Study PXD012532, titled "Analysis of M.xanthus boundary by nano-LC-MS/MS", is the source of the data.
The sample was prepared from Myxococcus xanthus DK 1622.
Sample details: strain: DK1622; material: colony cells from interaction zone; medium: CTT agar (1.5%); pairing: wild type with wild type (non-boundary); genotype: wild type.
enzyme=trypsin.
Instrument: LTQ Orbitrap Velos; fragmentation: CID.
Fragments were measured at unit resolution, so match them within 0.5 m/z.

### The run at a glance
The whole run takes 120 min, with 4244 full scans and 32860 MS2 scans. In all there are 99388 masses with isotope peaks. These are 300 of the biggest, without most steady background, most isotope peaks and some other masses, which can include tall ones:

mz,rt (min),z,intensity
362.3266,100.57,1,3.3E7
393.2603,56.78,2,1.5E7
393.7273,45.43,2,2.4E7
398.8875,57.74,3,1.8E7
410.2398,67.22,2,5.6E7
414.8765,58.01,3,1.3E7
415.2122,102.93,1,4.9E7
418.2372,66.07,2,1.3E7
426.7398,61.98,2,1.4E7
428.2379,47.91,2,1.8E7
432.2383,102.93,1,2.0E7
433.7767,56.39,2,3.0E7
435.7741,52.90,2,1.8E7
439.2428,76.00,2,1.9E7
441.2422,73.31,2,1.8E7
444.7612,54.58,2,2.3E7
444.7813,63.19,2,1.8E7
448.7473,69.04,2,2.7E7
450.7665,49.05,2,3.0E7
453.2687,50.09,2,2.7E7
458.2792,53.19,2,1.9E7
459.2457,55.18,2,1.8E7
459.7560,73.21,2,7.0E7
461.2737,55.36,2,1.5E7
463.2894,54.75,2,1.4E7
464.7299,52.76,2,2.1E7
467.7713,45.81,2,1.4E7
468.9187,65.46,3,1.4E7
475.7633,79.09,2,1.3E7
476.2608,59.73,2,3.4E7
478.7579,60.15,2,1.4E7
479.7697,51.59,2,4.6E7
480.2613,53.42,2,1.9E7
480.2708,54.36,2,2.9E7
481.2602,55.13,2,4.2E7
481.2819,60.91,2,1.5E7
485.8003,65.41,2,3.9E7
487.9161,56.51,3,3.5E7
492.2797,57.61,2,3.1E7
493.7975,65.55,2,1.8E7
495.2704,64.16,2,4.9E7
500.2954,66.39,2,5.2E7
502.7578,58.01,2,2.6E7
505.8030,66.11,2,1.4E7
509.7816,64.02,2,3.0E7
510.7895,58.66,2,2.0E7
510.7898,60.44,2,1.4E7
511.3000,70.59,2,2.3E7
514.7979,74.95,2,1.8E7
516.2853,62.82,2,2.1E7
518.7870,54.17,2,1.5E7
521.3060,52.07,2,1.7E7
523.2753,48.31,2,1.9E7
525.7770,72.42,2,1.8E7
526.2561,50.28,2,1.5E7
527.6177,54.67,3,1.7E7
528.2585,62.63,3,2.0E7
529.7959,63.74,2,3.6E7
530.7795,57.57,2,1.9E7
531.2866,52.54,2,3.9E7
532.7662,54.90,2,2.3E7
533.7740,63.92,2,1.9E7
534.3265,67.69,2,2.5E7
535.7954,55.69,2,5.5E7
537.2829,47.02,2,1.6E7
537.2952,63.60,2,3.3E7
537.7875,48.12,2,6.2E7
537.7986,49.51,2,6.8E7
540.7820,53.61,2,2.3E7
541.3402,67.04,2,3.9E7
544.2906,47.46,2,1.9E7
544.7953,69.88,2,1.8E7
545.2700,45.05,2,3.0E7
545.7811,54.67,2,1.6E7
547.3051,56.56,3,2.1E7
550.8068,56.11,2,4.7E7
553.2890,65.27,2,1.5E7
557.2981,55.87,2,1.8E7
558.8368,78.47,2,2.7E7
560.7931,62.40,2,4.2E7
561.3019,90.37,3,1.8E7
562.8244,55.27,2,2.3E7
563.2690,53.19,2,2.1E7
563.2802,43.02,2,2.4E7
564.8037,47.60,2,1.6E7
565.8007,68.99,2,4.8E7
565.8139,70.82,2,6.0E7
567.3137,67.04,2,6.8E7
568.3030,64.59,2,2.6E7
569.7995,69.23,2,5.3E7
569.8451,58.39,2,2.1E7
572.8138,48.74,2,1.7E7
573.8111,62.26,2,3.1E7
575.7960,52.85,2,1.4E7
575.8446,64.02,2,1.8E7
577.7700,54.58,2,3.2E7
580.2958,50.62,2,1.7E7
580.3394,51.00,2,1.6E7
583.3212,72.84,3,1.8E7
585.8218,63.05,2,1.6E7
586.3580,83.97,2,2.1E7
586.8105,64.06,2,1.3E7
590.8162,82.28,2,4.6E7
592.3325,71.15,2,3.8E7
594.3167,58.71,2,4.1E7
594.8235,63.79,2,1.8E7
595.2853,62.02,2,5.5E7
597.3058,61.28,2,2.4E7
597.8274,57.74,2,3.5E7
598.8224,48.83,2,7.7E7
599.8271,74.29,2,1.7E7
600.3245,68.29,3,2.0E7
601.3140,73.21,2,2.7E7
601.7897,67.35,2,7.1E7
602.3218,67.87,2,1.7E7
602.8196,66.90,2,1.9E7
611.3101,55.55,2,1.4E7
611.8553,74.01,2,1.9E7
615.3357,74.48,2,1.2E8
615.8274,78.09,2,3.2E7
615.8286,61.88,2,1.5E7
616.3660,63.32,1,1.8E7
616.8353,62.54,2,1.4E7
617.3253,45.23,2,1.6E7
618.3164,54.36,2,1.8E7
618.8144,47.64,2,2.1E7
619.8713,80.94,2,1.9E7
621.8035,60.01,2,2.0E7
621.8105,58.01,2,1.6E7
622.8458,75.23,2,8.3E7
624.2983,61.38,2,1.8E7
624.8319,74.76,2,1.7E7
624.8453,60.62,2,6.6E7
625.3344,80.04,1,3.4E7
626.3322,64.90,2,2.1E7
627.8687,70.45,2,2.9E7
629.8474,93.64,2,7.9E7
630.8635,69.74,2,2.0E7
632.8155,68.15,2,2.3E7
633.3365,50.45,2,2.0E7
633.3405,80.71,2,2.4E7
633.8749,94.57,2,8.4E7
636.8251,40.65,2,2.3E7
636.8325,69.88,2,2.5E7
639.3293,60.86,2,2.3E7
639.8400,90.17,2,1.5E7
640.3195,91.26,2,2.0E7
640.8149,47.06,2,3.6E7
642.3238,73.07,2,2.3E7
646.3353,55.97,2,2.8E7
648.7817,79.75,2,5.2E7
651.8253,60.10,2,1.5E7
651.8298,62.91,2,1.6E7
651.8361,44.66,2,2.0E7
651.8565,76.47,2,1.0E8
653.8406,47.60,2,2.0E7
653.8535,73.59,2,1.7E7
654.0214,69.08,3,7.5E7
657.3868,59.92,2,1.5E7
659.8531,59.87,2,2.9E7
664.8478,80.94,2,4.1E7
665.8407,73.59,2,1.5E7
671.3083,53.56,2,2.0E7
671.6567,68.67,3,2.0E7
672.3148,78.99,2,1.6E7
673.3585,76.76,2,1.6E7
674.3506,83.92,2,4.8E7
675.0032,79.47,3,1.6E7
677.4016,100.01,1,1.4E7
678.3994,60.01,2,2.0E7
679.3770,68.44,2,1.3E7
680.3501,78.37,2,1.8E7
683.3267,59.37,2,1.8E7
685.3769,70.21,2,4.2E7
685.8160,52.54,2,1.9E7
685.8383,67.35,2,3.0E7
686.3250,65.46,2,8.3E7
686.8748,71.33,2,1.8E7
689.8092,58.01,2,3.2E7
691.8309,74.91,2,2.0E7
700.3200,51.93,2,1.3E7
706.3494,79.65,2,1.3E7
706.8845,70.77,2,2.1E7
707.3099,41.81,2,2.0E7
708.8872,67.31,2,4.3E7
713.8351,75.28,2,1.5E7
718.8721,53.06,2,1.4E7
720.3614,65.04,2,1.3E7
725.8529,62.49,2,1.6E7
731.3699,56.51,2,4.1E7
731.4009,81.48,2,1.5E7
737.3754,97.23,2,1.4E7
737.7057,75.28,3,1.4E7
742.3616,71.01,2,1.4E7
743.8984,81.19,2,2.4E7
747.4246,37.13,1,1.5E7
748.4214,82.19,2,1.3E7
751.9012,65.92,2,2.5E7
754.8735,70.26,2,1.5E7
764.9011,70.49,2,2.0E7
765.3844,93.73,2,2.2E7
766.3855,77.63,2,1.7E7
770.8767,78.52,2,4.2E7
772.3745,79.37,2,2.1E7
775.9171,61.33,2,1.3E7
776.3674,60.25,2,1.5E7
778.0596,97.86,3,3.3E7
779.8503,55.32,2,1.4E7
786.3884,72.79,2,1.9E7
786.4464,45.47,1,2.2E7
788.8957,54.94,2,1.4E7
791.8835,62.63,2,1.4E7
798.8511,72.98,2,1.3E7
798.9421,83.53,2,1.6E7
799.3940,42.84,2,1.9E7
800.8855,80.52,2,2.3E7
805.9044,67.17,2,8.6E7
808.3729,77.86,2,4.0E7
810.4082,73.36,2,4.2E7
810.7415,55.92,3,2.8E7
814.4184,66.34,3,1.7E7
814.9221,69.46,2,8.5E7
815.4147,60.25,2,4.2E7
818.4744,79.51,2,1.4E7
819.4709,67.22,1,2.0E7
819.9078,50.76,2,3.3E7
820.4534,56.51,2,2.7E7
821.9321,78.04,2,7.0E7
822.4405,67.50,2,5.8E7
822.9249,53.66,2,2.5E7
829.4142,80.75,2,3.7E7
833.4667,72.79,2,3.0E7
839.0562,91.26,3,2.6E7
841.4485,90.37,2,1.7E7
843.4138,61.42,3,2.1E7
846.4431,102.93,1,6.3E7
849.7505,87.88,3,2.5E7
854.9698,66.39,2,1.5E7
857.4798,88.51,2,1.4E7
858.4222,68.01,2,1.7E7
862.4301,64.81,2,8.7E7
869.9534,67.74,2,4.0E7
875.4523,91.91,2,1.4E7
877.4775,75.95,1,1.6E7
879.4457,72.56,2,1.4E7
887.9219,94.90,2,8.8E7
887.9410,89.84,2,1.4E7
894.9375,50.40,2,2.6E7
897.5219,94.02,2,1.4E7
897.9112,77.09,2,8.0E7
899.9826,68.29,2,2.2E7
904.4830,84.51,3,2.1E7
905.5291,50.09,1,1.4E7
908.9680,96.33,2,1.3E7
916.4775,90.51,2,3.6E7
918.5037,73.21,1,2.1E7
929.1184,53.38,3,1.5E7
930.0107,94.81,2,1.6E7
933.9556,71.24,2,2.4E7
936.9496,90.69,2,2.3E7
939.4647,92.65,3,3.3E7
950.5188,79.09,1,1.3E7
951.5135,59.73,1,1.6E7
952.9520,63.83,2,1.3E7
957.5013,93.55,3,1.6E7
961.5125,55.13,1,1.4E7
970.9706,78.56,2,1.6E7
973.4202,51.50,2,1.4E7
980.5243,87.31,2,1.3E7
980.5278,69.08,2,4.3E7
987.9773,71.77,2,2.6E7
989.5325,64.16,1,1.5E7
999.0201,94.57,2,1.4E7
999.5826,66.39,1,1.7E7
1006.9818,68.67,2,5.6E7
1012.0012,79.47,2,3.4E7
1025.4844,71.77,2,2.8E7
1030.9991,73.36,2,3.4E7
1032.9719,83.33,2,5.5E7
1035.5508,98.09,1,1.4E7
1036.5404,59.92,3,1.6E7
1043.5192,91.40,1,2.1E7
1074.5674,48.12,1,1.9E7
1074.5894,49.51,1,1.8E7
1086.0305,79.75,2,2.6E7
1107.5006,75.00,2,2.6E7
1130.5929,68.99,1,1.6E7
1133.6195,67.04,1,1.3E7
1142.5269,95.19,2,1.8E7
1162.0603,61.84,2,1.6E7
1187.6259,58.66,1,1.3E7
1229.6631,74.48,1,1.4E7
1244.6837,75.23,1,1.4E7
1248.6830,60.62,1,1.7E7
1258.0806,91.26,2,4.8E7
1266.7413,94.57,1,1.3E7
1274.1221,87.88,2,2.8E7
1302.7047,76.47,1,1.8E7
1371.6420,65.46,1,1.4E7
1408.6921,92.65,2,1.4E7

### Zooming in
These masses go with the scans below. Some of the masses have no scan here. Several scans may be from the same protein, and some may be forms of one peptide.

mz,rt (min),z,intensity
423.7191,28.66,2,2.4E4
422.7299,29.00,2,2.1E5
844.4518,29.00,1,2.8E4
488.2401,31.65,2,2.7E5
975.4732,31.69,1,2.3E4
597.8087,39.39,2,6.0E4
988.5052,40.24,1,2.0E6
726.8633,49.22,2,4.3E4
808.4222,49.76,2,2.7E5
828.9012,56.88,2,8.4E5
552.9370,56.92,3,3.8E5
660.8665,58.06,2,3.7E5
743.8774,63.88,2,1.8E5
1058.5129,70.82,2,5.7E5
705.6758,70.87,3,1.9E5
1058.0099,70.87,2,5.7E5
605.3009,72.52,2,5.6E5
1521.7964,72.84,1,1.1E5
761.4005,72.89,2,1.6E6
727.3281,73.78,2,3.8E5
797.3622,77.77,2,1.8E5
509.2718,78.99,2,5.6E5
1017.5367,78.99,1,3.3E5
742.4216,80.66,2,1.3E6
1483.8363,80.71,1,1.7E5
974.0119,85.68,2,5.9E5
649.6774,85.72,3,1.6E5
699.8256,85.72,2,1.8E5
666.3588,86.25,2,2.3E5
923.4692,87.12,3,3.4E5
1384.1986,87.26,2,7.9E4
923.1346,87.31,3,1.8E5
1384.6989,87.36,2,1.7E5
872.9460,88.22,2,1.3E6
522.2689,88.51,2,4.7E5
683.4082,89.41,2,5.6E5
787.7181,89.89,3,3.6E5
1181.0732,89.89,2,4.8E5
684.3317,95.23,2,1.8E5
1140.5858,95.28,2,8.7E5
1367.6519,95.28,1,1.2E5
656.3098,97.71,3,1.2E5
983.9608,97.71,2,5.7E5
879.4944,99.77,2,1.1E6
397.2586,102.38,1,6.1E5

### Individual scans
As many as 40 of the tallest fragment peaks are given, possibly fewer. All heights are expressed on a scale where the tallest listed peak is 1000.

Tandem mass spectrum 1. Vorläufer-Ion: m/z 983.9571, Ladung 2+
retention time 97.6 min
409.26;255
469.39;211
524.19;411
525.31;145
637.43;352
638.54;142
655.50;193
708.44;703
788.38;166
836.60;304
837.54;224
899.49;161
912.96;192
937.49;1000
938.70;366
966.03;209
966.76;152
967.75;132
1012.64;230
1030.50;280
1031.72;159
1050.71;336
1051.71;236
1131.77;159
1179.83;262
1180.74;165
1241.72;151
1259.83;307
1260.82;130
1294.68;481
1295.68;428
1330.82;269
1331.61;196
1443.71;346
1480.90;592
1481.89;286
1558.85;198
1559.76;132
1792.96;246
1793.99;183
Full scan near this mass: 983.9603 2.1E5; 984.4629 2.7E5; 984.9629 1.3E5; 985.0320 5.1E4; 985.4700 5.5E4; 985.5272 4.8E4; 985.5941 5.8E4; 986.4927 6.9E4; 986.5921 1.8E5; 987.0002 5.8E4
Fragment matches: y_8 937.49 | y_6 708.44 | y_12 1480.90 | y_11 1294.68 | y_11 M+1 1295.68 | y_4 524.19 | y_5 637.43 | b_14 1443.71 | y_9 1050.71 | b_12 1259.83 | y_7 836.60 | y_12 M+1 1481.89 | b_10 1030.50 | b_13 1330.82 | y_10 1179.83 | y_3 409.26 | b_17 1792.96 | y_9 M+1 1051.71 | b_10-H2O 1012.64 | b_6-H2O 469.39 | b_15 1558.85 | b_7-H2O 655.50 | y_16 2+ 912.96 | b_17 M+1 1793.99 | b_8 788.38 | y_10 M+1 1180.74 | b_9-H2O 899.49 | b_11 1131.77 | b_12-H2O 1241.72 | y_4 M+1 525.31 | y_5 M+1 638.54 | b_15 M+1 1559.76 | b_12 M+1 1260.82
Likeliest peptide: AATDGAWDEITQALDAYR, probability 99%
From: Dipeptidyl-peptidase (MXAN_0870, Q1DDZ2)

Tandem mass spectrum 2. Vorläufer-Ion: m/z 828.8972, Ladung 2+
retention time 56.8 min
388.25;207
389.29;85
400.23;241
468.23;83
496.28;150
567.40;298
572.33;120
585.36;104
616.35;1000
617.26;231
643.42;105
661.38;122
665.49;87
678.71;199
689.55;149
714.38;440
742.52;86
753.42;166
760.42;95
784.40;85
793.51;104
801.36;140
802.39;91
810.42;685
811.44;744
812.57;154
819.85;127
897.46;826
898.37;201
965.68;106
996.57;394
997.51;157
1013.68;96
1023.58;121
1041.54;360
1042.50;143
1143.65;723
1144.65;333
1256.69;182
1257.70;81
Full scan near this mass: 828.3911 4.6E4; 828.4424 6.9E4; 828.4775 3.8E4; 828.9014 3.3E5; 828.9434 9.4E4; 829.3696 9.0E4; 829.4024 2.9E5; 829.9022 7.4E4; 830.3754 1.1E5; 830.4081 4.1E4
Fragment matches: y_6 616.35 | y_9 897.46 | y_11 1143.65 | y_8 810.42 | y_10 996.57 | b_10 1041.54 | y_11 M+1 1144.65 | y_6 M+1 617.26 | y_3-NH3 388.25 | y_9 M+1 898.37 | y_7 753.42 | y_10 M+1 997.51 | b_5-H2O 496.28 | b_10 M+1 1042.50 | precursor-H2O 2+ 819.85 | b_6 661.38 | b_10-H2O 1023.58 | y_11 2+ 572.33 | b_6-H2O 643.42 | b_7 760.42 | b_7-H2O 742.52
Likeliest peptide: EGDLVFVSGHPGGTER, probability 90%
From: Dipeptidyl-peptidase (MXAN_0870, Q1DDZ2)

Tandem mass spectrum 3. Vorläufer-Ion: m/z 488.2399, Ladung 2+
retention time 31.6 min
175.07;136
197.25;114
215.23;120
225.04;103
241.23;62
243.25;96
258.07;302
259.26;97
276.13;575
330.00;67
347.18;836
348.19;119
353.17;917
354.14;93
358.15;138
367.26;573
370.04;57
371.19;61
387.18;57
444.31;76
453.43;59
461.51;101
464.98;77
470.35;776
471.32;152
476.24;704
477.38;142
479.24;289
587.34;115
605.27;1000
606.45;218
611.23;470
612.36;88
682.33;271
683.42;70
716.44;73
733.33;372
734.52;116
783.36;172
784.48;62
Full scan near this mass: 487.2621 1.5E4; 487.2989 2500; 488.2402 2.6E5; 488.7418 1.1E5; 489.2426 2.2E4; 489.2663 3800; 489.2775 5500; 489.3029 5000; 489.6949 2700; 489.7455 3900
Fragment matches: y_5 605.27 | b_3-H2O 353.17 | y_3 347.18 | y_4 476.24 | y_2 276.13 | y_6 2+ 367.26 | b_5-H2O 611.23 | y_6 733.33 | precursor-H2O 2+ 479.24 | b_6-H2O 682.33 | y_5 M+1 606.45 | b_7-H2O 783.36 | y_4 M+1 477.38 | y_6-H2O 2+ 358.15 | y_1 175.07 | a_2 215.23 | y_6 M+1 734.52 | y_5-H2O 587.34 | b_2-H2O 225.04 | b_2 243.25 | b_5-H2O M+1 612.36 | y_6-NH3 716.44 | b_6-H2O M+1 683.42 | b_7-H2O M+1 784.48 | b_3 371.19
Likeliest peptide: EIQEEATR, probability 99%
From: TIGR04563 family protein (MXAN_4361, Q1D489)

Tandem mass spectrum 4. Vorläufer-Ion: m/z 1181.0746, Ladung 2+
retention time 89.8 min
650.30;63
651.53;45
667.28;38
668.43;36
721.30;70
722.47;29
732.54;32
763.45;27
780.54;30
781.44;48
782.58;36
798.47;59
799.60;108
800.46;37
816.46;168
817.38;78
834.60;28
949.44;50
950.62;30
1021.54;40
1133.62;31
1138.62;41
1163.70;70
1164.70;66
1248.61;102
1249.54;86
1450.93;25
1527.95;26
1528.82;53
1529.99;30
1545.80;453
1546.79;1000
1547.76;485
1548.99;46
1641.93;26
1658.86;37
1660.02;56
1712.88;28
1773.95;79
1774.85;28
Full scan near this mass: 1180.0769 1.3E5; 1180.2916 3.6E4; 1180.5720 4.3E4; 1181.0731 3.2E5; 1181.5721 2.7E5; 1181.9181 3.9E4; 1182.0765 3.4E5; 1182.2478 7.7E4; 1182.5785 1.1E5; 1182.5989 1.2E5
Fragment matches: y_15 1545.80 | b_8 816.46 | b_8-NH3 799.60 | y_12 1248.61 | y_12 M+1 1249.54 | y_7 721.30 | y_6 650.30 | b_8-H2O 798.47 | y_15-NH3 1528.82 | y_9 949.44 | y_20-H2O 2+ 1021.54 | y_16 1658.86 | b_8-NH3 M+1 800.46 | y_11 1133.62 | y_15-NH3 M+1 1529.99 | y_9 M+1 950.62 | y_7 M+1 722.47 | y_8 834.60 | y_16-NH3 1641.93
Likeliest peptide: AETSSLNIPTVDLADLASDDSAR, probability 90%
From: Non-haem dioxygenase N-terminal domain-containing protein (MXAN_3878, Q1D5L5)

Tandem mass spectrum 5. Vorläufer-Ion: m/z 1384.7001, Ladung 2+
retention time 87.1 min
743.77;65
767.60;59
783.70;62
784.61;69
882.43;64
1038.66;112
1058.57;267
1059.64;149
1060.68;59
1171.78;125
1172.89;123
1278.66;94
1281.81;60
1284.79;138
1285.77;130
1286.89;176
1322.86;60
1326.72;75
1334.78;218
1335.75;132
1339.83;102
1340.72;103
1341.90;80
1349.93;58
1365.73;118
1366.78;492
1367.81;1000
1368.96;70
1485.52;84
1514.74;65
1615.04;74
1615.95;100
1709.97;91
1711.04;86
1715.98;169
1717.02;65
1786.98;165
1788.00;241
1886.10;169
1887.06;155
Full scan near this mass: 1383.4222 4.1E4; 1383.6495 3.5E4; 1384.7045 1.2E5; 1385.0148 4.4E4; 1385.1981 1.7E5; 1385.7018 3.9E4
Fragment matches: y_11 1058.57 | y_26 2+ 1334.78 | y_19 1886.10 | y_17 1715.98 | y_18 1786.98 | y_19 M+1 1887.06 | y_11 M+1 1059.64 | y_13 1284.79 | y_13 M+1 1285.77 | y_12 1171.78 | a_13 1340.72 | b_16 1709.97 | b_16 M+1 1711.04 | y_16 1615.04 | y_17 M+1 1717.02 | b_8 882.43 | b_7 767.60
Likeliest peptide: VPPQTPFDVATTNDIIGGNSGSPLVDR via the M+1 peak, probability 80% / other, probability 20%
From: Dipeptidyl-peptidase (MXAN_0870, Q1DDZ2), if the peptide is right

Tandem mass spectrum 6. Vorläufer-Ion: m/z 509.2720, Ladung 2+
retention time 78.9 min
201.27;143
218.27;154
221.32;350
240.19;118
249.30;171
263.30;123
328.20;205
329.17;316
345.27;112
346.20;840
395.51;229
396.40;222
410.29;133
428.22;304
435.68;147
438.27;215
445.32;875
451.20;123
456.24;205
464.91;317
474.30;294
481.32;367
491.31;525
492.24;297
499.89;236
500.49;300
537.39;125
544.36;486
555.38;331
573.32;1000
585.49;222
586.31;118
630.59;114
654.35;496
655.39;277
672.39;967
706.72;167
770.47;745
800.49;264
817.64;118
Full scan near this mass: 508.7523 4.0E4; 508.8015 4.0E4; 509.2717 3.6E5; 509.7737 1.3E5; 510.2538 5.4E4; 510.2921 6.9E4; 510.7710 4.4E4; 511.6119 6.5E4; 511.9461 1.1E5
Fragment matches: b_5 573.32 | b_6 672.39 | y_4 445.32 | y_3 346.20 | y_5 544.36 | b_5-H2O 555.38 | precursor-H2O 2+ 500.49 | b_4 474.30 | b_7 800.49 | b_4-H2O 456.24 | y_3-H2O 328.20 | y_2 218.27 | b_2 201.27
Likeliest peptide: SLSWVVQQA, probability 99%
From: TIGR04563 family protein (MXAN_4361, Q1D489)

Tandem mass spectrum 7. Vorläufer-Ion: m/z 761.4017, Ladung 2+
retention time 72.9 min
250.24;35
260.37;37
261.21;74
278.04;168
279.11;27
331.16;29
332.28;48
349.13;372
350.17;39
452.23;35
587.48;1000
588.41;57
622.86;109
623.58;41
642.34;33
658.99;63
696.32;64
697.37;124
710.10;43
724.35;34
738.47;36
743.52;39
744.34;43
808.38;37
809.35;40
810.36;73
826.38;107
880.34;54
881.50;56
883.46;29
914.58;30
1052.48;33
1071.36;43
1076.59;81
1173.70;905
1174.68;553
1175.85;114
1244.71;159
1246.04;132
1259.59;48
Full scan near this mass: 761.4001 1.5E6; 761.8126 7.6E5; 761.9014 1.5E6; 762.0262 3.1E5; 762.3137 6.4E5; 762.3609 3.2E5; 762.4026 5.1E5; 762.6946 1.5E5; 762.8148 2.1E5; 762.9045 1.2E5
Fragment matches: y_11 2+ 587.48 | y_11 1173.70 | y_11 M+1 1174.68 | b_3 349.13 | b_2 278.04 | y_12 1244.71 | y_12 2+ 622.86 | b_8 826.38 | y_10 1076.59 | b_2-NH3 261.21 | y_6 696.32 | y_8 880.34 | b_8-NH3 809.35 | b_3 M+1 350.17 | b_8-H2O 808.38 | y_2 260.37 | b_7-NH3 738.47 | a_2 250.24 | b_6 642.34 | b_9 883.46 | b_3-H2O 331.16
Likeliest peptide: NYAPPVLAGTYDIK, probability 99%
From: Non-haem dioxygenase N-terminal domain-containing protein (MXAN_3878, Q1D5L5)

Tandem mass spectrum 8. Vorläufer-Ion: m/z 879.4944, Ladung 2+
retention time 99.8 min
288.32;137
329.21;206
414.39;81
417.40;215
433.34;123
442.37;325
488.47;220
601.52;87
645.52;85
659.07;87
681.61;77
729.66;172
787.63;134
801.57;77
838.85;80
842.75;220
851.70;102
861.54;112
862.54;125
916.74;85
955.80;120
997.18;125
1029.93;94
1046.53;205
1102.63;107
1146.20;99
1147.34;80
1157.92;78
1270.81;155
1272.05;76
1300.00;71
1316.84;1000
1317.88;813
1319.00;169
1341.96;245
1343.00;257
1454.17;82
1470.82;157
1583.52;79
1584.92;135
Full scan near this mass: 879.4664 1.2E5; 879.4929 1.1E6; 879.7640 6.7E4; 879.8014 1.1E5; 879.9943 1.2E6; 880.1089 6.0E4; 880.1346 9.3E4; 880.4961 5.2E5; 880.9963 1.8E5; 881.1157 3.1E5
Fragment matches: y_11 1316.84 | y_11 M+1 1317.88 | b_4 442.37 | b_12 M+1 1343.00 | b_12 1341.96 | y_7 842.75 | y_4 488.47 | y_3 417.40 | b_3 329.21 | y_6 729.66 | b_13 1470.82 | b_11 1270.81 | y_2 288.32 | y_8 955.80 | b_9 1029.93 | y_11 2+ 659.07 | y_5 601.52 | b_8 916.74 | a_4 414.39 | b_10 1157.92 | y_11-NH3 1300.00
Likeliest peptide: DVNLPYTLLQLAELR, probability 99%
From: Dipeptidyl-peptidase (MXAN_0870, Q1DDZ2)

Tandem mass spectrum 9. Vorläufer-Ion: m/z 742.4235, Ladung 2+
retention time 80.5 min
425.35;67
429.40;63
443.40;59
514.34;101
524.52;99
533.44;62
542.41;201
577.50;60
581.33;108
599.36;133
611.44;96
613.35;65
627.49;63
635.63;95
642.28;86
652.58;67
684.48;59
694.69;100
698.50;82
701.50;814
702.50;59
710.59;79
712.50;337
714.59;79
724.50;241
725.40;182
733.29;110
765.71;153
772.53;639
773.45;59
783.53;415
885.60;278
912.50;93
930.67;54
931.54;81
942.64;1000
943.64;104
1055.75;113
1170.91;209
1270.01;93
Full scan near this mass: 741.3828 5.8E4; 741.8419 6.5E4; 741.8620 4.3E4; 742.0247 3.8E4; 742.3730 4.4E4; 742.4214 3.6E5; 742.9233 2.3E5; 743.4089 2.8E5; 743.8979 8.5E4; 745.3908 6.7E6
Fragment matches: y_10 942.64 | y_7 701.50 | y_8 772.53 | b_8 783.53 | b_7 712.50 | y_9 885.60 | y_12 1170.91 | b_5 542.41 | b_6 599.36 | y_11 1055.75 | b_6-H2O 581.33 | y_10 M+1 943.64 | a_5 514.34 | b_5-H2O 524.52 | y_13 2+ 635.63 | y_5 533.44 | y_8 M+1 773.45 | y_9 2+ 443.40 | y_7 M+1 702.50
Likeliest peptide: TLVDIGLAPASALDK, probability 99%
From: Non-haem dioxygenase N-terminal domain-containing protein (MXAN_3878, Q1D5L5)

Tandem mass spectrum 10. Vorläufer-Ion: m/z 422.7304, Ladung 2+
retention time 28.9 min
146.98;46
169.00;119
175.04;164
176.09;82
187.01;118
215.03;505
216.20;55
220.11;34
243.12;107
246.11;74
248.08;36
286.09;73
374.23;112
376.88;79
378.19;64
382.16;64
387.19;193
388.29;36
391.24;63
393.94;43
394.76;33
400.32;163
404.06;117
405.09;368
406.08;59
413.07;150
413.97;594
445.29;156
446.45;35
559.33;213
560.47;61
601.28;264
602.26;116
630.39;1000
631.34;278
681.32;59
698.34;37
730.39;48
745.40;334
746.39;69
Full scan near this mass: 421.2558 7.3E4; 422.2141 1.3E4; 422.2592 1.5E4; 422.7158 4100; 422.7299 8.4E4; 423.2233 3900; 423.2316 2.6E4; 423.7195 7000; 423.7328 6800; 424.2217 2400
Fragment matches: y_6 630.39 | precursor-H2O 2+ 413.97 | b_2 215.03 | y_7 745.40 | y_6 M+1 631.34 | y_5 559.33 | b_4 400.32 | y_4 445.29 | a_2 187.01 | y_3 374.23 | y_2 246.11 | b_3 286.09 | y_7 M+1 746.39 | b_4-H2O 382.16 | y_5 M+1 560.47 | b_7-NH3 681.32 | y_1 146.98 | b_7 698.34 | y_4 M+1 446.45
Likeliest peptide: VDANAQVK, probability 99%
From: Dipeptidyl-peptidase (MXAN_0870, Q1DDZ2)

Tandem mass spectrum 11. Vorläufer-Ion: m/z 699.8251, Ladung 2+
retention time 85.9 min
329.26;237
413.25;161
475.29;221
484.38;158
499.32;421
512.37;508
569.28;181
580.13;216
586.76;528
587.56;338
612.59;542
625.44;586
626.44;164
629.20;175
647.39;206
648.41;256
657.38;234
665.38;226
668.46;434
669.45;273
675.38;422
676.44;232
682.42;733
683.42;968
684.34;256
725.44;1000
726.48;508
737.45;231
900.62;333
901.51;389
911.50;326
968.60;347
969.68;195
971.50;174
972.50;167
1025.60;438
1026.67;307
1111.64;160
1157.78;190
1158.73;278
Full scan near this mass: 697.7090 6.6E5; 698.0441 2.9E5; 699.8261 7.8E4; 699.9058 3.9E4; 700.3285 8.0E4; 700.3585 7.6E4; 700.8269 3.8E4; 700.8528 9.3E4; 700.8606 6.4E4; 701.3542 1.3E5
Fragment matches: b_5 499.32 | y_7 900.62 | y_6 737.45 | y_4 475.29 | y_8 971.50
Likeliest peptide: GLEQAYDFWGGR, probability 55% / other, probability 45%
From: Outer membrane protein, OMP85 family (MXAN_6464, Q1CYD6), if the peptide is right

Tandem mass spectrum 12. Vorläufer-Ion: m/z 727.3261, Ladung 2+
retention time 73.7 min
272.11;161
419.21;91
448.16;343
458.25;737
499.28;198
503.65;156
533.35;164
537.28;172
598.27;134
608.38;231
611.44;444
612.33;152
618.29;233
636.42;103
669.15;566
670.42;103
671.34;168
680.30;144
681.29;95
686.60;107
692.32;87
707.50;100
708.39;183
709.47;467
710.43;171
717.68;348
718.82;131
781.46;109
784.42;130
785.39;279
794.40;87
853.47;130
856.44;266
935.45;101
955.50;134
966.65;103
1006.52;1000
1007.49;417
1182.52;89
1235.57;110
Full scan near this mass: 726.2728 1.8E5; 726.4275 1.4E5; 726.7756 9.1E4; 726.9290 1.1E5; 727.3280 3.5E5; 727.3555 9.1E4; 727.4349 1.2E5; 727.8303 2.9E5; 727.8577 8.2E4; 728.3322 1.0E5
Fragment matches: y_8 1006.52 | y_8 M+1 1007.49 | b_5 448.16 | y_11 2+ 618.29 | y_4 533.35 | y_2 272.11 | y_8 2+ 503.65 | y_5 680.30 | y_11 1235.57 | y_3 419.21 | b_11 1182.52 | y_6 794.40
Likeliest peptide: AFGGDPDNFNFPR, probability 99%
From: Dipeptidyl-peptidase (MXAN_0870, Q1DDZ2)

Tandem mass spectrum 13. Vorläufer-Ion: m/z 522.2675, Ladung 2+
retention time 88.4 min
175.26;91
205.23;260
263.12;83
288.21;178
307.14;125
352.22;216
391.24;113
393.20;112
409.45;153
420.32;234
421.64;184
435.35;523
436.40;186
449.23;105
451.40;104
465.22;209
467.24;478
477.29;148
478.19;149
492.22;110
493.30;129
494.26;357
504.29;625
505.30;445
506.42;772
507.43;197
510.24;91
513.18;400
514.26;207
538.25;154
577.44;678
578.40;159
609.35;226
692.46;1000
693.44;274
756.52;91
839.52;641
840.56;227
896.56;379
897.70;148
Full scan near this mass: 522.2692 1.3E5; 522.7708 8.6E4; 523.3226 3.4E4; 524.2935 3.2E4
Fragment matches: y_6 692.46 | y_4 506.42 | y_5 577.44 | y_7 839.52 | y_3 435.35 | b_4 467.24 | precursor-H2O 2+ 513.18 | y_8 896.56 | y_6 M+1 693.44 | b_2 205.23 | y_7 2+ 420.32 | y_7 M+1 840.56 | b_6 609.35 | b_3 352.22 | y_4 M+1 507.43 | y_3 M+1 436.40 | y_2 288.21 | y_5 M+1 578.40 | b_5 538.25 | y_8 M+1 897.70 | b_4-H2O 449.23 | b_7 756.52 | y_1 175.26
Likeliest peptide: FGFDAAFLR, probability 99%
From: Dipeptidyl-peptidase (MXAN_0870, Q1DDZ2)

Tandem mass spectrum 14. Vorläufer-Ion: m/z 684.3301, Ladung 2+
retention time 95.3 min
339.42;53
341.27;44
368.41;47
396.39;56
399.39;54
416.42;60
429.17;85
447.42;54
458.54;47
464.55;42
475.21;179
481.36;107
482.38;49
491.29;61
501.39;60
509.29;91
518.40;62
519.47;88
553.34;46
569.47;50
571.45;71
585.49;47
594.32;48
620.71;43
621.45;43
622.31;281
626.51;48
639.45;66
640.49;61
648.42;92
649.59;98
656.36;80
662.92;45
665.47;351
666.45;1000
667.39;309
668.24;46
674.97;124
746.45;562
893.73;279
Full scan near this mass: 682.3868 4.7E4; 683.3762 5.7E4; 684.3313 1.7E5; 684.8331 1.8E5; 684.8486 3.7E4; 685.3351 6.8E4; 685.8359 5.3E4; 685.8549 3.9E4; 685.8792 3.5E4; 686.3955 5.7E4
Fragment matches: y_6 746.45 | b_5 622.31 | y_7 893.73 | b_4 475.21 | y_5 649.59 | a_5 594.32 | y_9 2+ 585.49
Likeliest peptide: [Gln->pyro-Glu]-QSLYFPEEMLK, probability 90%
From: TIGR04563 family protein (MXAN_4361, Q1D489)

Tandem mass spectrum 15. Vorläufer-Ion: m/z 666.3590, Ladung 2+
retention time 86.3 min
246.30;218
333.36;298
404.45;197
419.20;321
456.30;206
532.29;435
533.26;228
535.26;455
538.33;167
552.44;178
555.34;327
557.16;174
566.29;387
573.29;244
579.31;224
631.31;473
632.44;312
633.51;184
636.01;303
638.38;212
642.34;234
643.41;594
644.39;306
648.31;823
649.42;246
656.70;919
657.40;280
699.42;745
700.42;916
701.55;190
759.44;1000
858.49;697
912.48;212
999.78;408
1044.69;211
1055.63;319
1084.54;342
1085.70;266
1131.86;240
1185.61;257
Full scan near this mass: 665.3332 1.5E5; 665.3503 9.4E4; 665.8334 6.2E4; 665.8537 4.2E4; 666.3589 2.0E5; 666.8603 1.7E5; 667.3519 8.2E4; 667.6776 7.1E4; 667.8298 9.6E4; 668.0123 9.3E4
Compared with scan 6, the neutral mass is about 314.17 Da heavier. Shared peaks include that scan's b_5. Shifted by that mass: scan 6's y_2 to 532.29 (y_4 here), y_4 to 759.44 (y_6 here), y_5 to 858.49 (y_7 here).
Fragment matches: y_6 759.44 | y_7 858.49 | y_4 532.29 | y_9 2+ 566.29 | b_5-H2O 555.34 | y_2 333.36 | precursor-H2O 2+ 657.40 | b_10 1185.61 | b_5 573.29 | y_5-H2O 642.34 | y_8 1044.69 | b_4-H2O 456.30
Likeliest peptide: SLSWVVQQAWK, probability 99%
From: TIGR04563 family protein (MXAN_4361, Q1D489)

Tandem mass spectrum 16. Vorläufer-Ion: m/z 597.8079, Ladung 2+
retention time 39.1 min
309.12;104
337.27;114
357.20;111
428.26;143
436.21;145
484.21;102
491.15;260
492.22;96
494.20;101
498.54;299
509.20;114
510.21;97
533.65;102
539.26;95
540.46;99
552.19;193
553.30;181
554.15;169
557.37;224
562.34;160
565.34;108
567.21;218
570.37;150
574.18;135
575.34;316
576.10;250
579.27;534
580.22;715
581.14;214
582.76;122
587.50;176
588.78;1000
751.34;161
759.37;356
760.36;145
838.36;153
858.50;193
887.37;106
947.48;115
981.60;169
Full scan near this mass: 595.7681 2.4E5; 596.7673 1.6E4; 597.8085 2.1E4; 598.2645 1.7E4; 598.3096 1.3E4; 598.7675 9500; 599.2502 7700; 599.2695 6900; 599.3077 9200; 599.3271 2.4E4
Fragment matches: precursor-H2O 2+ 588.78 | y_7 759.37 | y_9 2+ 498.54 | y_5 557.37 | y_8 858.50 | y_11 2+ 562.34 | b_9 838.36 | y_7 M+1 760.36 | b_5 436.21 | y_4 428.26 | y_3 357.20 | a_4 309.12 | y_5-H2O 539.26
Likeliest peptide: AGAHVSDEAPLK, probability 99%
From: Thiol:disulfide interchange protein DsbD N-terminal domain-containing protein (MXAN_3062, Q1D7V3)

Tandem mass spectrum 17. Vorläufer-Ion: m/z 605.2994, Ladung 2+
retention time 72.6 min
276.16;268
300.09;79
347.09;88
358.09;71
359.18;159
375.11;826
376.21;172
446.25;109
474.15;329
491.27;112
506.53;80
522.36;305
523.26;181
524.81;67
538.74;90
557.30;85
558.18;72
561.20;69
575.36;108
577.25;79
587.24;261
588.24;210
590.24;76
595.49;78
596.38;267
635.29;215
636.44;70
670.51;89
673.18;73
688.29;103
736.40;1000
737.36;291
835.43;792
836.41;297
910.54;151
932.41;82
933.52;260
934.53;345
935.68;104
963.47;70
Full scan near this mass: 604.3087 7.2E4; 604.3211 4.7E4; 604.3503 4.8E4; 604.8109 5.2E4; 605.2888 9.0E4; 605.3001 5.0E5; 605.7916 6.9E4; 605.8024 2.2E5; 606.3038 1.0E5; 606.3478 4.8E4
Fragment matches: y_7 736.40 | b_3 or y_4 375.11 | y_8 835.43 | y_9 934.53 | b_4 474.15 | y_5 522.36 | y_8 M+1 836.41 | y_7 M+1 737.36 | b_2 276.16 | precursor-H2O 2+ 596.38 | y_6 635.29 | a_4 446.25 | b_5 575.36 | y_9 M+1 935.68 | b_6 688.29 | a_3 347.09 | b_5-H2O 557.30 | b_8-NH3 932.41 | y_6 M+1 636.44
Likeliest peptide: C[Carbamidomethyl]DVVTLFNGGK, probability 99%
From: Dipeptidyl-peptidase (MXAN_0870, Q1DDZ2)

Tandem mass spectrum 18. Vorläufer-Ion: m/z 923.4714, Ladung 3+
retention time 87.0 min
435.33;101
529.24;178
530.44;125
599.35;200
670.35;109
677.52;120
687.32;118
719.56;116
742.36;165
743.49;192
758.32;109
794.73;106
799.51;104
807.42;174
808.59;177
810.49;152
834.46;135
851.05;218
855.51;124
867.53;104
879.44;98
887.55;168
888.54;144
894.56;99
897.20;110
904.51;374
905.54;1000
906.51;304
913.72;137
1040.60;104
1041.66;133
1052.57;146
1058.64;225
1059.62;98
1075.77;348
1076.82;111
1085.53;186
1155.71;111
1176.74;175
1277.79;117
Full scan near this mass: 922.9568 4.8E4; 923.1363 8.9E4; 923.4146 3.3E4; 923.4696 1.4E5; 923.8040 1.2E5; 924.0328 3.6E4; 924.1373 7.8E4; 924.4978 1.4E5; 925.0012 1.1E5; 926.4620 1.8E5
Fragment matches: y_11 1058.64 | y_5 599.35 | y_7 743.49 | b_22 2+ 1085.53 | b_14 2+ 742.36 | b_10 1052.57 | b_21 2+ or y_11-NH3 1041.66 | b_16 2+ 855.51 | y_11-H2O 1040.60 | y_11 M+1 1059.62
Likeliest peptide: VPPQTPFDVATTNDIIGGNSGSPLVDR via the M+1 peak, probability 45% / VPPQTPFDVATTNDIIGGN[Deamidated]SGSPLVDR, probability 5% / VPPQTPFDVATTN[Deamidated]DIIGGNSGSPLVDR, probability 5% / other, probability 45%
From: Dipeptidyl-peptidase (MXAN_0870, Q1DDZ2), if the peptide is right

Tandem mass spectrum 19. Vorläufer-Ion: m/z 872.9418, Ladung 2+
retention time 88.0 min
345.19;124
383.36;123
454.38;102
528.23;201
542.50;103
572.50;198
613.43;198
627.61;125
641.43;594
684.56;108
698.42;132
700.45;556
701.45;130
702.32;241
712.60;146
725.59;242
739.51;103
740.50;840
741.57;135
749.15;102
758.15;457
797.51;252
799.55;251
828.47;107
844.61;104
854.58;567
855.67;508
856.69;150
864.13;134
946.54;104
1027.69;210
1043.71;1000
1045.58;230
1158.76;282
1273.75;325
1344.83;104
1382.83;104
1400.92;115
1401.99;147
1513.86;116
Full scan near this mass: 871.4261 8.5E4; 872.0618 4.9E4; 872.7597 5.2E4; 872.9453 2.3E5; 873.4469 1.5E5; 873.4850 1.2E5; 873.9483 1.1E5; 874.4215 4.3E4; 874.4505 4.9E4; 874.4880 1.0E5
Fragment matches: y_9 1043.71 | y_6 700.45 | y_14 2+ 758.15 | y_11 1273.75 | y_10 1158.76 | y_7 799.55 | b_7 702.32 | b_10 1045.58 | y_5 572.50 | y_13 1401.99 | precursor-H2O 2+ 864.13 | y_3 345.19 | b_4-H2O 383.36 | b_14 1513.86 | b_9 946.54 | y_12 1344.83 | b_13-H2O 1382.83 | b_5-H2O 454.38 | y_14-H2O 2+ 749.15
Likeliest peptide: ETLGADDPFVQQVLGR, probability 99%
From: Dipeptidyl-peptidase (MXAN_0870, Q1DDZ2)

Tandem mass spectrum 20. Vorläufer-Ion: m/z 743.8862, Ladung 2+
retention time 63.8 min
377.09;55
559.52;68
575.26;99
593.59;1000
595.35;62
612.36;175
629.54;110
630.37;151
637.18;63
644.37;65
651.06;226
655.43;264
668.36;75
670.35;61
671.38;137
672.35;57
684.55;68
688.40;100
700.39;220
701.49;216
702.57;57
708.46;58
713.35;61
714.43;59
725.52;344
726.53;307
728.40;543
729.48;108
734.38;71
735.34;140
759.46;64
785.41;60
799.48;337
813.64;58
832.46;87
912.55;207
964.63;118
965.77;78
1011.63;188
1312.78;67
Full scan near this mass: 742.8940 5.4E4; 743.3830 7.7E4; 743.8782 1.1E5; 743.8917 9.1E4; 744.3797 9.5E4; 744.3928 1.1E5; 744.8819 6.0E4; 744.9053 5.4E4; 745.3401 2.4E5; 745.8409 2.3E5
Fragment matches: y_6 728.40 | y_7 799.48 | y_8 912.55 | y_9 1011.63 | b_6-NH3 671.38 | y_6 M+1 729.48 | b_6 688.40 | b_5 575.26 | b_12 1312.78 | b_7 759.46 | b_6-NH3 M+1 672.35 | b_3 377.09
Likeliest peptide: FDNVVLAPEEPTR, probability 99%
From: Phosphotransferase enzyme family protein (MXAN_5897, Q1CZY9)

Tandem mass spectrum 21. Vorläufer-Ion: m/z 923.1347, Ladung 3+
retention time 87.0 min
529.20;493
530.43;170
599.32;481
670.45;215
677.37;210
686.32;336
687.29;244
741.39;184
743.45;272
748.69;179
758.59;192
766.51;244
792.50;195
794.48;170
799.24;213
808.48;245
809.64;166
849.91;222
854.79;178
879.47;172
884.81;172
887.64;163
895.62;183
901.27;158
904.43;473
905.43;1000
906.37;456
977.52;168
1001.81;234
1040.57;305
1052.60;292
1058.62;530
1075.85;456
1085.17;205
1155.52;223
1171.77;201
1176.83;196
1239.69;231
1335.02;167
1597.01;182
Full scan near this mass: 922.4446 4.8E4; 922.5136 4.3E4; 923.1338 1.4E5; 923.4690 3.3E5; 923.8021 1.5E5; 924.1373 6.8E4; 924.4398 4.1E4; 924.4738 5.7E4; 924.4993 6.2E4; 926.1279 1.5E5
Fragment matches: y_11 1058.62 | y_5 599.32 | y_6 686.32 | y_11-H2O 1040.57 | b_10 1052.60 | y_7 743.45 | b_25 2+ 1239.69 | b_15 2+ or y_16-H2O 2+ 799.24 | b_22 2+ 1085.17 | y_12 1171.77 | b_15 1597.01 | y_26 2+ 1335.02
Likeliest peptide: VPPQTPFDVATTNDIIGGNSGSPLVDR, probability 90%
From: Dipeptidyl-peptidase (MXAN_0870, Q1DDZ2)

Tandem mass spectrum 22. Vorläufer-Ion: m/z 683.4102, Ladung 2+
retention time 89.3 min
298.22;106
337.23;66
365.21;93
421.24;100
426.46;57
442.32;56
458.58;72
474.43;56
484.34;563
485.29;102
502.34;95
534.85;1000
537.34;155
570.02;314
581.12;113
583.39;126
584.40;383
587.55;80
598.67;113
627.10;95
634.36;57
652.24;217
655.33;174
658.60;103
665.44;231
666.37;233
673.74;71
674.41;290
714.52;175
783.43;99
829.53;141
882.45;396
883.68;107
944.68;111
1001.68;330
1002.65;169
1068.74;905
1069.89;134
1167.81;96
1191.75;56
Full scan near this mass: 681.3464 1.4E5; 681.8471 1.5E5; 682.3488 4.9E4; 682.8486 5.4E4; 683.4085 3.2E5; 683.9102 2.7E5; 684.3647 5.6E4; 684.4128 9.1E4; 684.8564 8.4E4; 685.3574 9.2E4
Fragment matches: y_10 2+ 534.85 | y_10 1068.74 | y_11 2+ 584.40 | precursor-H2O 2+ 674.41 | y_10 M+1 1069.89 | b_3 298.22 | y_6 658.60 | y_11 1167.81 | y_5 587.55 | y_4 458.58 | y_12 2+ 634.36 | b_12 1191.75
Likeliest peptide: VVVPEALAEAVIR, probability 99%
From: Tetratricopeptide repeat protein (MXAN_2459, Q1D9J4)

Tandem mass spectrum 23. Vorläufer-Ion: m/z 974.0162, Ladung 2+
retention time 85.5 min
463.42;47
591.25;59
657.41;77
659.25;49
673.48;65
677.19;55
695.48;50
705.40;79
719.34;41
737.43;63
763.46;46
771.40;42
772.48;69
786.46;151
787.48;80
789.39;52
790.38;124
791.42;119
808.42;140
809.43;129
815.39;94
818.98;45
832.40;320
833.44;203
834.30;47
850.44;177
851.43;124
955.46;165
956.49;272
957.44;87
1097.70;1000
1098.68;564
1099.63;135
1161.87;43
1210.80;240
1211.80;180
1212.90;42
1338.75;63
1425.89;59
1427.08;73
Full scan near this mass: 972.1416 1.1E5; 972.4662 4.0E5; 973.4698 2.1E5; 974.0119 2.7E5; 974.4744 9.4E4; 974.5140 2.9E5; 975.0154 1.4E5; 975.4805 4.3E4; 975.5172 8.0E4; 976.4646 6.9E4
Fragment matches: y_9 1097.70 | y_9 M+1 1098.68 | b_7-H2O 832.40 | y_10 1210.80 | y_10 M+1 1211.80 | b_7 850.44 | y_6 786.46 | b_7 M+1 851.43 | y_6 M+1 787.48 | y_5 657.41 | y_11 1338.75 | b_6 737.43 | y_12 1425.89 | b_5-H2O 591.25 | y_14-H2O 2+ 818.98 | b_6-H2O 719.34
Likeliest peptide: EYTQSQLPTLEQQLLR, probability 90%
From: Dipeptidyl-peptidase (MXAN_0870, Q1DDZ2)

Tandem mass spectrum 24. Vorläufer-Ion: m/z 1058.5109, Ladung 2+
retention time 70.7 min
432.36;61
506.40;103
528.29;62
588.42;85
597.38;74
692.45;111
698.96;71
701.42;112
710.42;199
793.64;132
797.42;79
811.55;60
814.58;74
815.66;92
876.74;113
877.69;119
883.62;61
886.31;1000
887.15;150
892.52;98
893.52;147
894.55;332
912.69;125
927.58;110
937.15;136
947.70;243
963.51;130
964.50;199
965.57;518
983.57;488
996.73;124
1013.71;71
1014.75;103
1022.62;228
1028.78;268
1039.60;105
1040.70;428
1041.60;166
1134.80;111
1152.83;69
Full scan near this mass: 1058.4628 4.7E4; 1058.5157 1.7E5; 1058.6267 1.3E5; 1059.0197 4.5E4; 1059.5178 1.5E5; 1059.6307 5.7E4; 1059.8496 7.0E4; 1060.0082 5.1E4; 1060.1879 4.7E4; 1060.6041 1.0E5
Fragment matches: y_17 2+ 886.31 | b_9-NH3 965.57 | y_9 or b_9-H2O 964.50 | y_8 893.52 | y_18 2+ 937.15 | y_17-H2O 2+ 877.69 | y_11 or b_11-H2O 1134.80 | y_4 506.40 | b_11 1152.83 | b_8 883.62
Likeliest peptide: GWTPPNTEVAVASN[Deamidated]GQPDFK, probability 25% / GWTPPNTEVAVASNGQPDFK via the M+1 peak, probability 5% / other, probability 70%
From: Non-haem dioxygenase N-terminal domain-containing protein (MXAN_3878, Q1D5L5), if the peptide is right

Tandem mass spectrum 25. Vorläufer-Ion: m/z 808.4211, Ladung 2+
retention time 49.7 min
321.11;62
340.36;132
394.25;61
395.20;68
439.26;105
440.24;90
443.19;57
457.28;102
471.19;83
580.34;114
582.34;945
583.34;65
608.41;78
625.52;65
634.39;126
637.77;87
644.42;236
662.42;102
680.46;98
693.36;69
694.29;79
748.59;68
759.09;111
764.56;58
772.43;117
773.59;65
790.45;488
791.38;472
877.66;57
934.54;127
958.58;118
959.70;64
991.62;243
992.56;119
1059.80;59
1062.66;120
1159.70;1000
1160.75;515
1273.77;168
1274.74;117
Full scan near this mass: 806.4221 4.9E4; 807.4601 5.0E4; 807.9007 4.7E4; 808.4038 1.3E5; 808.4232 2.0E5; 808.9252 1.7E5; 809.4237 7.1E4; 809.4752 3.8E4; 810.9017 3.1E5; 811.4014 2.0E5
Fragment matches: y_12 1159.70 | y_12 M+1 1160.75 | y_7 790.45 | y_10 991.62 | y_6-H2O 644.42 | y_13 1273.77 | y_9 934.54 | y_11 1062.66 | y_10 M+1 992.56 | y_7-H2O 772.43 | y_13 M+1 1274.74 | y_12 2+ 580.34 | b_5-H2O 439.26 | y_6 662.42 | b_5 457.28 | b_7-NH3 608.41 | y_7-H2O M+1 773.59 | b_7 625.52 | y_8 877.66
Likeliest peptide: AGTLNPAGGSQSSIVTR, probability 99%
From: Outer membrane protein, OMP85 family (MXAN_6464, Q1CYD6)

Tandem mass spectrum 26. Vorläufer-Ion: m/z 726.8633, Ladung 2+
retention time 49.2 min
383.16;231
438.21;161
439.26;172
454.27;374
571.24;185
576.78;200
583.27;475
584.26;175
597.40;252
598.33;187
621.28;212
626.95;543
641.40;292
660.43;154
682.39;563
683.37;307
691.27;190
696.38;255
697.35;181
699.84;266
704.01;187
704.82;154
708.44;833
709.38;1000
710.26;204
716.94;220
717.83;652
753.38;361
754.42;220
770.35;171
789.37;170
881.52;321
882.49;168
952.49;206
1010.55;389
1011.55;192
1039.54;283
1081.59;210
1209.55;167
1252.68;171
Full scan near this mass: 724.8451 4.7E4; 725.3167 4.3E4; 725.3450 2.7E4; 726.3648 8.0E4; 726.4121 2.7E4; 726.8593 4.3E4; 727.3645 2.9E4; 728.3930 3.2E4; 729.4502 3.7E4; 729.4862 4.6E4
Fragment matches: precursor-H2O 2+ 717.83 | y_11 2+ 626.95 | y_8 1039.54 | y_3-NH3 383.16 | y_7 952.49 | y_11 1252.68 | y_6 789.37 | b_11 1209.55 | y_5 660.43
Likeliest peptide: TVAAASYEEMRPK, probability 95%
From: Peptidylprolyl cis-trans isomerase (MXAN_0468, Q1DF35)

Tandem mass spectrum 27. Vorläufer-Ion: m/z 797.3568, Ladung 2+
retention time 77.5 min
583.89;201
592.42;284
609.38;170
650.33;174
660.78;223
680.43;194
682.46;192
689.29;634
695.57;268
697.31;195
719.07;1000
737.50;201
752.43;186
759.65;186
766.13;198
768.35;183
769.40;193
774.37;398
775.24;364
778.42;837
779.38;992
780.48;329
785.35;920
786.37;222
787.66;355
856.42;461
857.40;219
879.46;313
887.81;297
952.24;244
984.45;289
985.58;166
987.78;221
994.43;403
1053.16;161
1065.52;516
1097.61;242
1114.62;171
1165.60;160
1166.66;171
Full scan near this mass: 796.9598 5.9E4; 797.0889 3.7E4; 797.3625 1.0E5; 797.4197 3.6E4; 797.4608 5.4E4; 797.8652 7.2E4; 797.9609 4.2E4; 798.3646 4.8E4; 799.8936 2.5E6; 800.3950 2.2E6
Fragment matches: y_14 2+ 689.29 | y_10 1065.52 | y_9 994.43 | y_8 879.46 | y_13 2+ 660.78 | b_8-H2O 697.31 | y_5 650.33 | b_13 1114.62
Likeliest peptide: SEGPSAADGGDLGWFK, probability 90%
From: Peptidylprolyl cis-trans isomerase (MXAN_0468, Q1DF35)

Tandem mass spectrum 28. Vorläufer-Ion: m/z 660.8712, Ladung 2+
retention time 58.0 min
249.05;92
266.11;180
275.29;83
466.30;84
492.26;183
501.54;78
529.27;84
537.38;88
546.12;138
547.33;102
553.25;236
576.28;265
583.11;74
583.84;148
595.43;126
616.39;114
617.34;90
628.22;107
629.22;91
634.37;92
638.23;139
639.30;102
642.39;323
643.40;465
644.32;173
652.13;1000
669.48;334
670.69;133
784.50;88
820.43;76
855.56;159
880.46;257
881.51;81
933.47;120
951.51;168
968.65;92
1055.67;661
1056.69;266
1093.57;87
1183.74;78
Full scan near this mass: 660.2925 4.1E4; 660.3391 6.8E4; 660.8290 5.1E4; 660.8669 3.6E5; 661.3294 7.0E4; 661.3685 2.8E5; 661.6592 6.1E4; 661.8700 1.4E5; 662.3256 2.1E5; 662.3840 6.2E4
Fragment matches: precursor-H2O 2+ 652.13 | y_11 1055.67 | y_7 669.48 | y_11 M+1 1056.69 | b_2 266.11 | y_9 855.56 | b_9 933.47 | y_10 968.65 | b_2-NH3 249.05 | b_6-H2O 634.37 | b_5 537.38 | y_8 784.50 | b_4 466.30 | y_3 275.29 | y_12 1183.74 | y_5 501.54 | b_8 820.43
Likeliest peptide: HQSLADPALLAGK, probability 99%
From: Dipeptidyl-peptidase (MXAN_0870, Q1DDZ2)

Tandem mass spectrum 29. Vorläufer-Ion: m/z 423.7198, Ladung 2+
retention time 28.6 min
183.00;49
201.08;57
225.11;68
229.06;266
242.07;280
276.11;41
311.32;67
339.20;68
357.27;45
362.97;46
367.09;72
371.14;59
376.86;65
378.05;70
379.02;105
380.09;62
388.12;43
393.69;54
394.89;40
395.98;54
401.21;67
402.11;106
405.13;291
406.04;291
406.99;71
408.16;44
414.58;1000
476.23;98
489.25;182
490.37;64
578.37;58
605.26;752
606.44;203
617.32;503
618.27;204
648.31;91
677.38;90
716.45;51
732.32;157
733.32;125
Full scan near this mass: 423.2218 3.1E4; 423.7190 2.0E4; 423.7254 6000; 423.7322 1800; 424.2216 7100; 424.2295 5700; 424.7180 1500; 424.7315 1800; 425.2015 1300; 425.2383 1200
Compared with scan 3, the neutral mass is about 129.04 Da lighter. Shared peaks include that scan's y_2, y_4 and y_5. Moved by the same mass: scan 3's b_3 to 242.07 (b_2 here).
Fragment matches: precursor-H2O 2+ 414.58 | y_5 605.26 | b_2 242.07 | y_5 M+1 606.44 | y_4 476.23 | b_2-NH3 225.11 | b_3 371.14 | y_6-NH3 716.45 | y_2 276.11
Likeliest peptide: IQEEATR, probability 60% / LKDDEAR, probability 25%
From: TIGR04563 family protein (MXAN_4361, Q1D489), if the peptide is right

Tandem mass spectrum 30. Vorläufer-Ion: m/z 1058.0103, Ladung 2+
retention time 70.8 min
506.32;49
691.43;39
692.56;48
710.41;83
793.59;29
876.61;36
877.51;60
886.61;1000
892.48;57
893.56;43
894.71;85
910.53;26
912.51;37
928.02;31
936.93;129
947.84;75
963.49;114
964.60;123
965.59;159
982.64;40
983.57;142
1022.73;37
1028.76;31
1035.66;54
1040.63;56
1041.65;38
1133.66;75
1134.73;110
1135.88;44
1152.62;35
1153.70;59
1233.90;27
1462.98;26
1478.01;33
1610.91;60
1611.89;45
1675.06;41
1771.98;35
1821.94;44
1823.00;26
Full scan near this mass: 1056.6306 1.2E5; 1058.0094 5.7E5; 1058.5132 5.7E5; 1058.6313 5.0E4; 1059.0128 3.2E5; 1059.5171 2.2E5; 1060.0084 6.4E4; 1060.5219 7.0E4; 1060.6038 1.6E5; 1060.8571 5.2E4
Fragment matches: b_9-NH3 965.59 | y_18 2+ 936.93 | b_9-H2O 964.60 | y_9 963.49 | b_11-H2O 1134.73 | y_11 1133.66 | y_8 892.48 | b_10-H2O 1035.66 | y_4 506.32 | b_18 1821.94 | b_11-H2O M+1 1135.88 | b_9 982.64 | y_6 691.43 | b_11 1152.62 | b_18 M+1 1823.00
Likeliest peptide: GWTPPNTEVAVASNGQPDFK, probability 90%
From: Non-haem dioxygenase N-terminal domain-containing protein (MXAN_3878, Q1D5L5)

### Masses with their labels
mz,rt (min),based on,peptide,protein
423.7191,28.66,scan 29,IQEEATR (uncertain),"TIGR04563 family protein (Q1D489), if the peptide is right"
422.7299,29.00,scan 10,VDANAQVK,Dipeptidyl-peptidase (Q1DDZ2)
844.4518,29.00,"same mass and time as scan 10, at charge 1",VDANAQVK,Dipeptidyl-peptidase (Q1DDZ2)
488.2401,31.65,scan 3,EIQEEATR,TIGR04563 family protein (Q1D489)
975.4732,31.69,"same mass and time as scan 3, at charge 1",EIQEEATR,TIGR04563 family protein (Q1D489)
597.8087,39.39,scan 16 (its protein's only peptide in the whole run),AGAHVSDEAPLK,Thiol:disulfide interchange protein DsbD N-terminal domain-containing protein (Q1D7V3) (rests on one peptide)
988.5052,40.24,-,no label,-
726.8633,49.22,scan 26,TVAAASYEEMRPK,Peptidylprolyl cis-trans isomerase (Q1DF35)
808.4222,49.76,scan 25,AGTLNPAGGSQSSIVTR,"Outer membrane protein, OMP85 family (Q1CYD6)"
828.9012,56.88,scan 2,EGDLVFVSGHPGGTER,Dipeptidyl-peptidase (Q1DDZ2)
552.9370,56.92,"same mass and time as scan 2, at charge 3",EGDLVFVSGHPGGTER,Dipeptidyl-peptidase (Q1DDZ2)
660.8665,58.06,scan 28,HQSLADPALLAGK,Dipeptidyl-peptidase (Q1DDZ2)
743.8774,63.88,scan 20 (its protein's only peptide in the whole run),FDNVVLAPEEPTR,Phosphotransferase enzyme family protein (Q1CZY9) (rests on one peptide)
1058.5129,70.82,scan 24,GWTPPNTEVAVASN[Deamidated]GQPDFK (only a guess),"Non-haem dioxygenase N-terminal domain-containing protein (Q1D5L5), if the peptide is right"
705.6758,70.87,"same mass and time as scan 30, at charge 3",GWTPPNTEVAVASNGQPDFK,Non-haem dioxygenase N-terminal domain-containing protein (Q1D5L5)
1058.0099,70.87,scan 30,GWTPPNTEVAVASNGQPDFK,Non-haem dioxygenase N-terminal domain-containing protein (Q1D5L5)
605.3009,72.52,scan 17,C[Carbamidomethyl]DVVTLFNGGK,Dipeptidyl-peptidase (Q1DDZ2)
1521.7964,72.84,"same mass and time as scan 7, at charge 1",NYAPPVLAGTYDIK,Non-haem dioxygenase N-terminal domain-containing protein (Q1D5L5)
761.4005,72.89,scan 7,NYAPPVLAGTYDIK,Non-haem dioxygenase N-terminal domain-containing protein (Q1D5L5)
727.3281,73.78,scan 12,AFGGDPDNFNFPR,Dipeptidyl-peptidase (Q1DDZ2)
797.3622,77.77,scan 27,SEGPSAADGGDLGWFK,Peptidylprolyl cis-trans isomerase (Q1DF35)
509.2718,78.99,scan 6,SLSWVVQQA,TIGR04563 family protein (Q1D489)
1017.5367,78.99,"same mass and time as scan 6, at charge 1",SLSWVVQQA,TIGR04563 family protein (Q1D489)
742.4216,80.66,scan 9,TLVDIGLAPASALDK,Non-haem dioxygenase N-terminal domain-containing protein (Q1D5L5)
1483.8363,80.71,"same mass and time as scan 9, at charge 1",TLVDIGLAPASALDK,Non-haem dioxygenase N-terminal domain-containing protein (Q1D5L5)
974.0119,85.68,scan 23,EYTQSQLPTLEQQLLR,Dipeptidyl-peptidase (Q1DDZ2)
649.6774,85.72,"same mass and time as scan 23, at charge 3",EYTQSQLPTLEQQLLR,Dipeptidyl-peptidase (Q1DDZ2)
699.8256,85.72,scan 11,GLEQAYDFWGGR (uncertain),"Outer membrane protein, OMP85 family (Q1CYD6), if the peptide is right"
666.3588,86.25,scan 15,SLSWVVQQAWK,TIGR04563 family protein (Q1D489)
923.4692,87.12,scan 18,VPPQTPFDVATTNDIIGGNSGSPLVDR via the M+1 peak (only a guess),"Dipeptidyl-peptidase (Q1DDZ2), if the peptide is right"
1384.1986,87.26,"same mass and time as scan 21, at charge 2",VPPQTPFDVATTNDIIGGNSGSPLVDR,Dipeptidyl-peptidase (Q1DDZ2)
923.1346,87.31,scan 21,VPPQTPFDVATTNDIIGGNSGSPLVDR,Dipeptidyl-peptidase (Q1DDZ2)
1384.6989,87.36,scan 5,VPPQTPFDVATTNDIIGGNSGSPLVDR via the M+1 peak (uncertain),"Dipeptidyl-peptidase (Q1DDZ2), if the peptide is right"
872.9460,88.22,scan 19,ETLGADDPFVQQVLGR,Dipeptidyl-peptidase (Q1DDZ2)
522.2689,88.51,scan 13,FGFDAAFLR,Dipeptidyl-peptidase (Q1DDZ2)
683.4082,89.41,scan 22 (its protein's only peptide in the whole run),VVVPEALAEAVIR,Tetratricopeptide repeat protein (Q1D9J4) (rests on one peptide)
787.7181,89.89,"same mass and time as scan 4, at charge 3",AETSSLNIPTVDLADLASDDSAR,Non-haem dioxygenase N-terminal domain-containing protein (Q1D5L5)
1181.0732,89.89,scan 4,AETSSLNIPTVDLADLASDDSAR,Non-haem dioxygenase N-terminal domain-containing protein (Q1D5L5)
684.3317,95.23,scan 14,[Gln->pyro-Glu]-QSLYFPEEMLK,TIGR04563 family protein (Q1D489)
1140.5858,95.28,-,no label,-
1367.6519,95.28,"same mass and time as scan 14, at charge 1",[Gln->pyro-Glu]-QSLYFPEEMLK,TIGR04563 family protein (Q1D489)
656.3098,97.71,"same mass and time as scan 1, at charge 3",AATDGAWDEITQALDAYR,Dipeptidyl-peptidase (Q1DDZ2)
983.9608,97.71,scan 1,AATDGAWDEITQALDAYR,Dipeptidyl-peptidase (Q1DDZ2)
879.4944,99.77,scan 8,DVNLPYTLLQLAELR,Dipeptidyl-peptidase (Q1DDZ2)
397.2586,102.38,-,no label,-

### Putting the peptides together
- Scans 1, 2, 8, 10, 12, 13, 17, 19, 21, 23 and 28: 11 peptides of Dipeptidyl-peptidase (MXAN_0870, Q1DDZ2). These scans cover residues 161-171, 195-216, 239-254, 266-280, 315-327, 338-363, 406-421, 443-458 and 600-626 of its 692 residues. Scans 5 and 18 may belong here too.
- Scans 3, 6, 14 and 15: 4 peptides of TIGR04563 family protein (MXAN_4361, Q1D489). These scans cover residues 60-78 and 82-92 of its 118 residues. Scan 29 may belong here too.
- Scans 4, 7, 9 and 30: 4 peptides of Non-haem dioxygenase N-terminal domain-containing protein (MXAN_3878, Q1D5L5). These scans cover residues 39-61, 122-141 and 361-389 of its 405 residues. Scan 24 may belong here too.
- Scans 26 and 27: 2 peptides of Peptidylprolyl cis-trans isomerase (MXAN_0468, Q1DF35). These scans cover residues 227-242 and 282-294 of its 325 residues.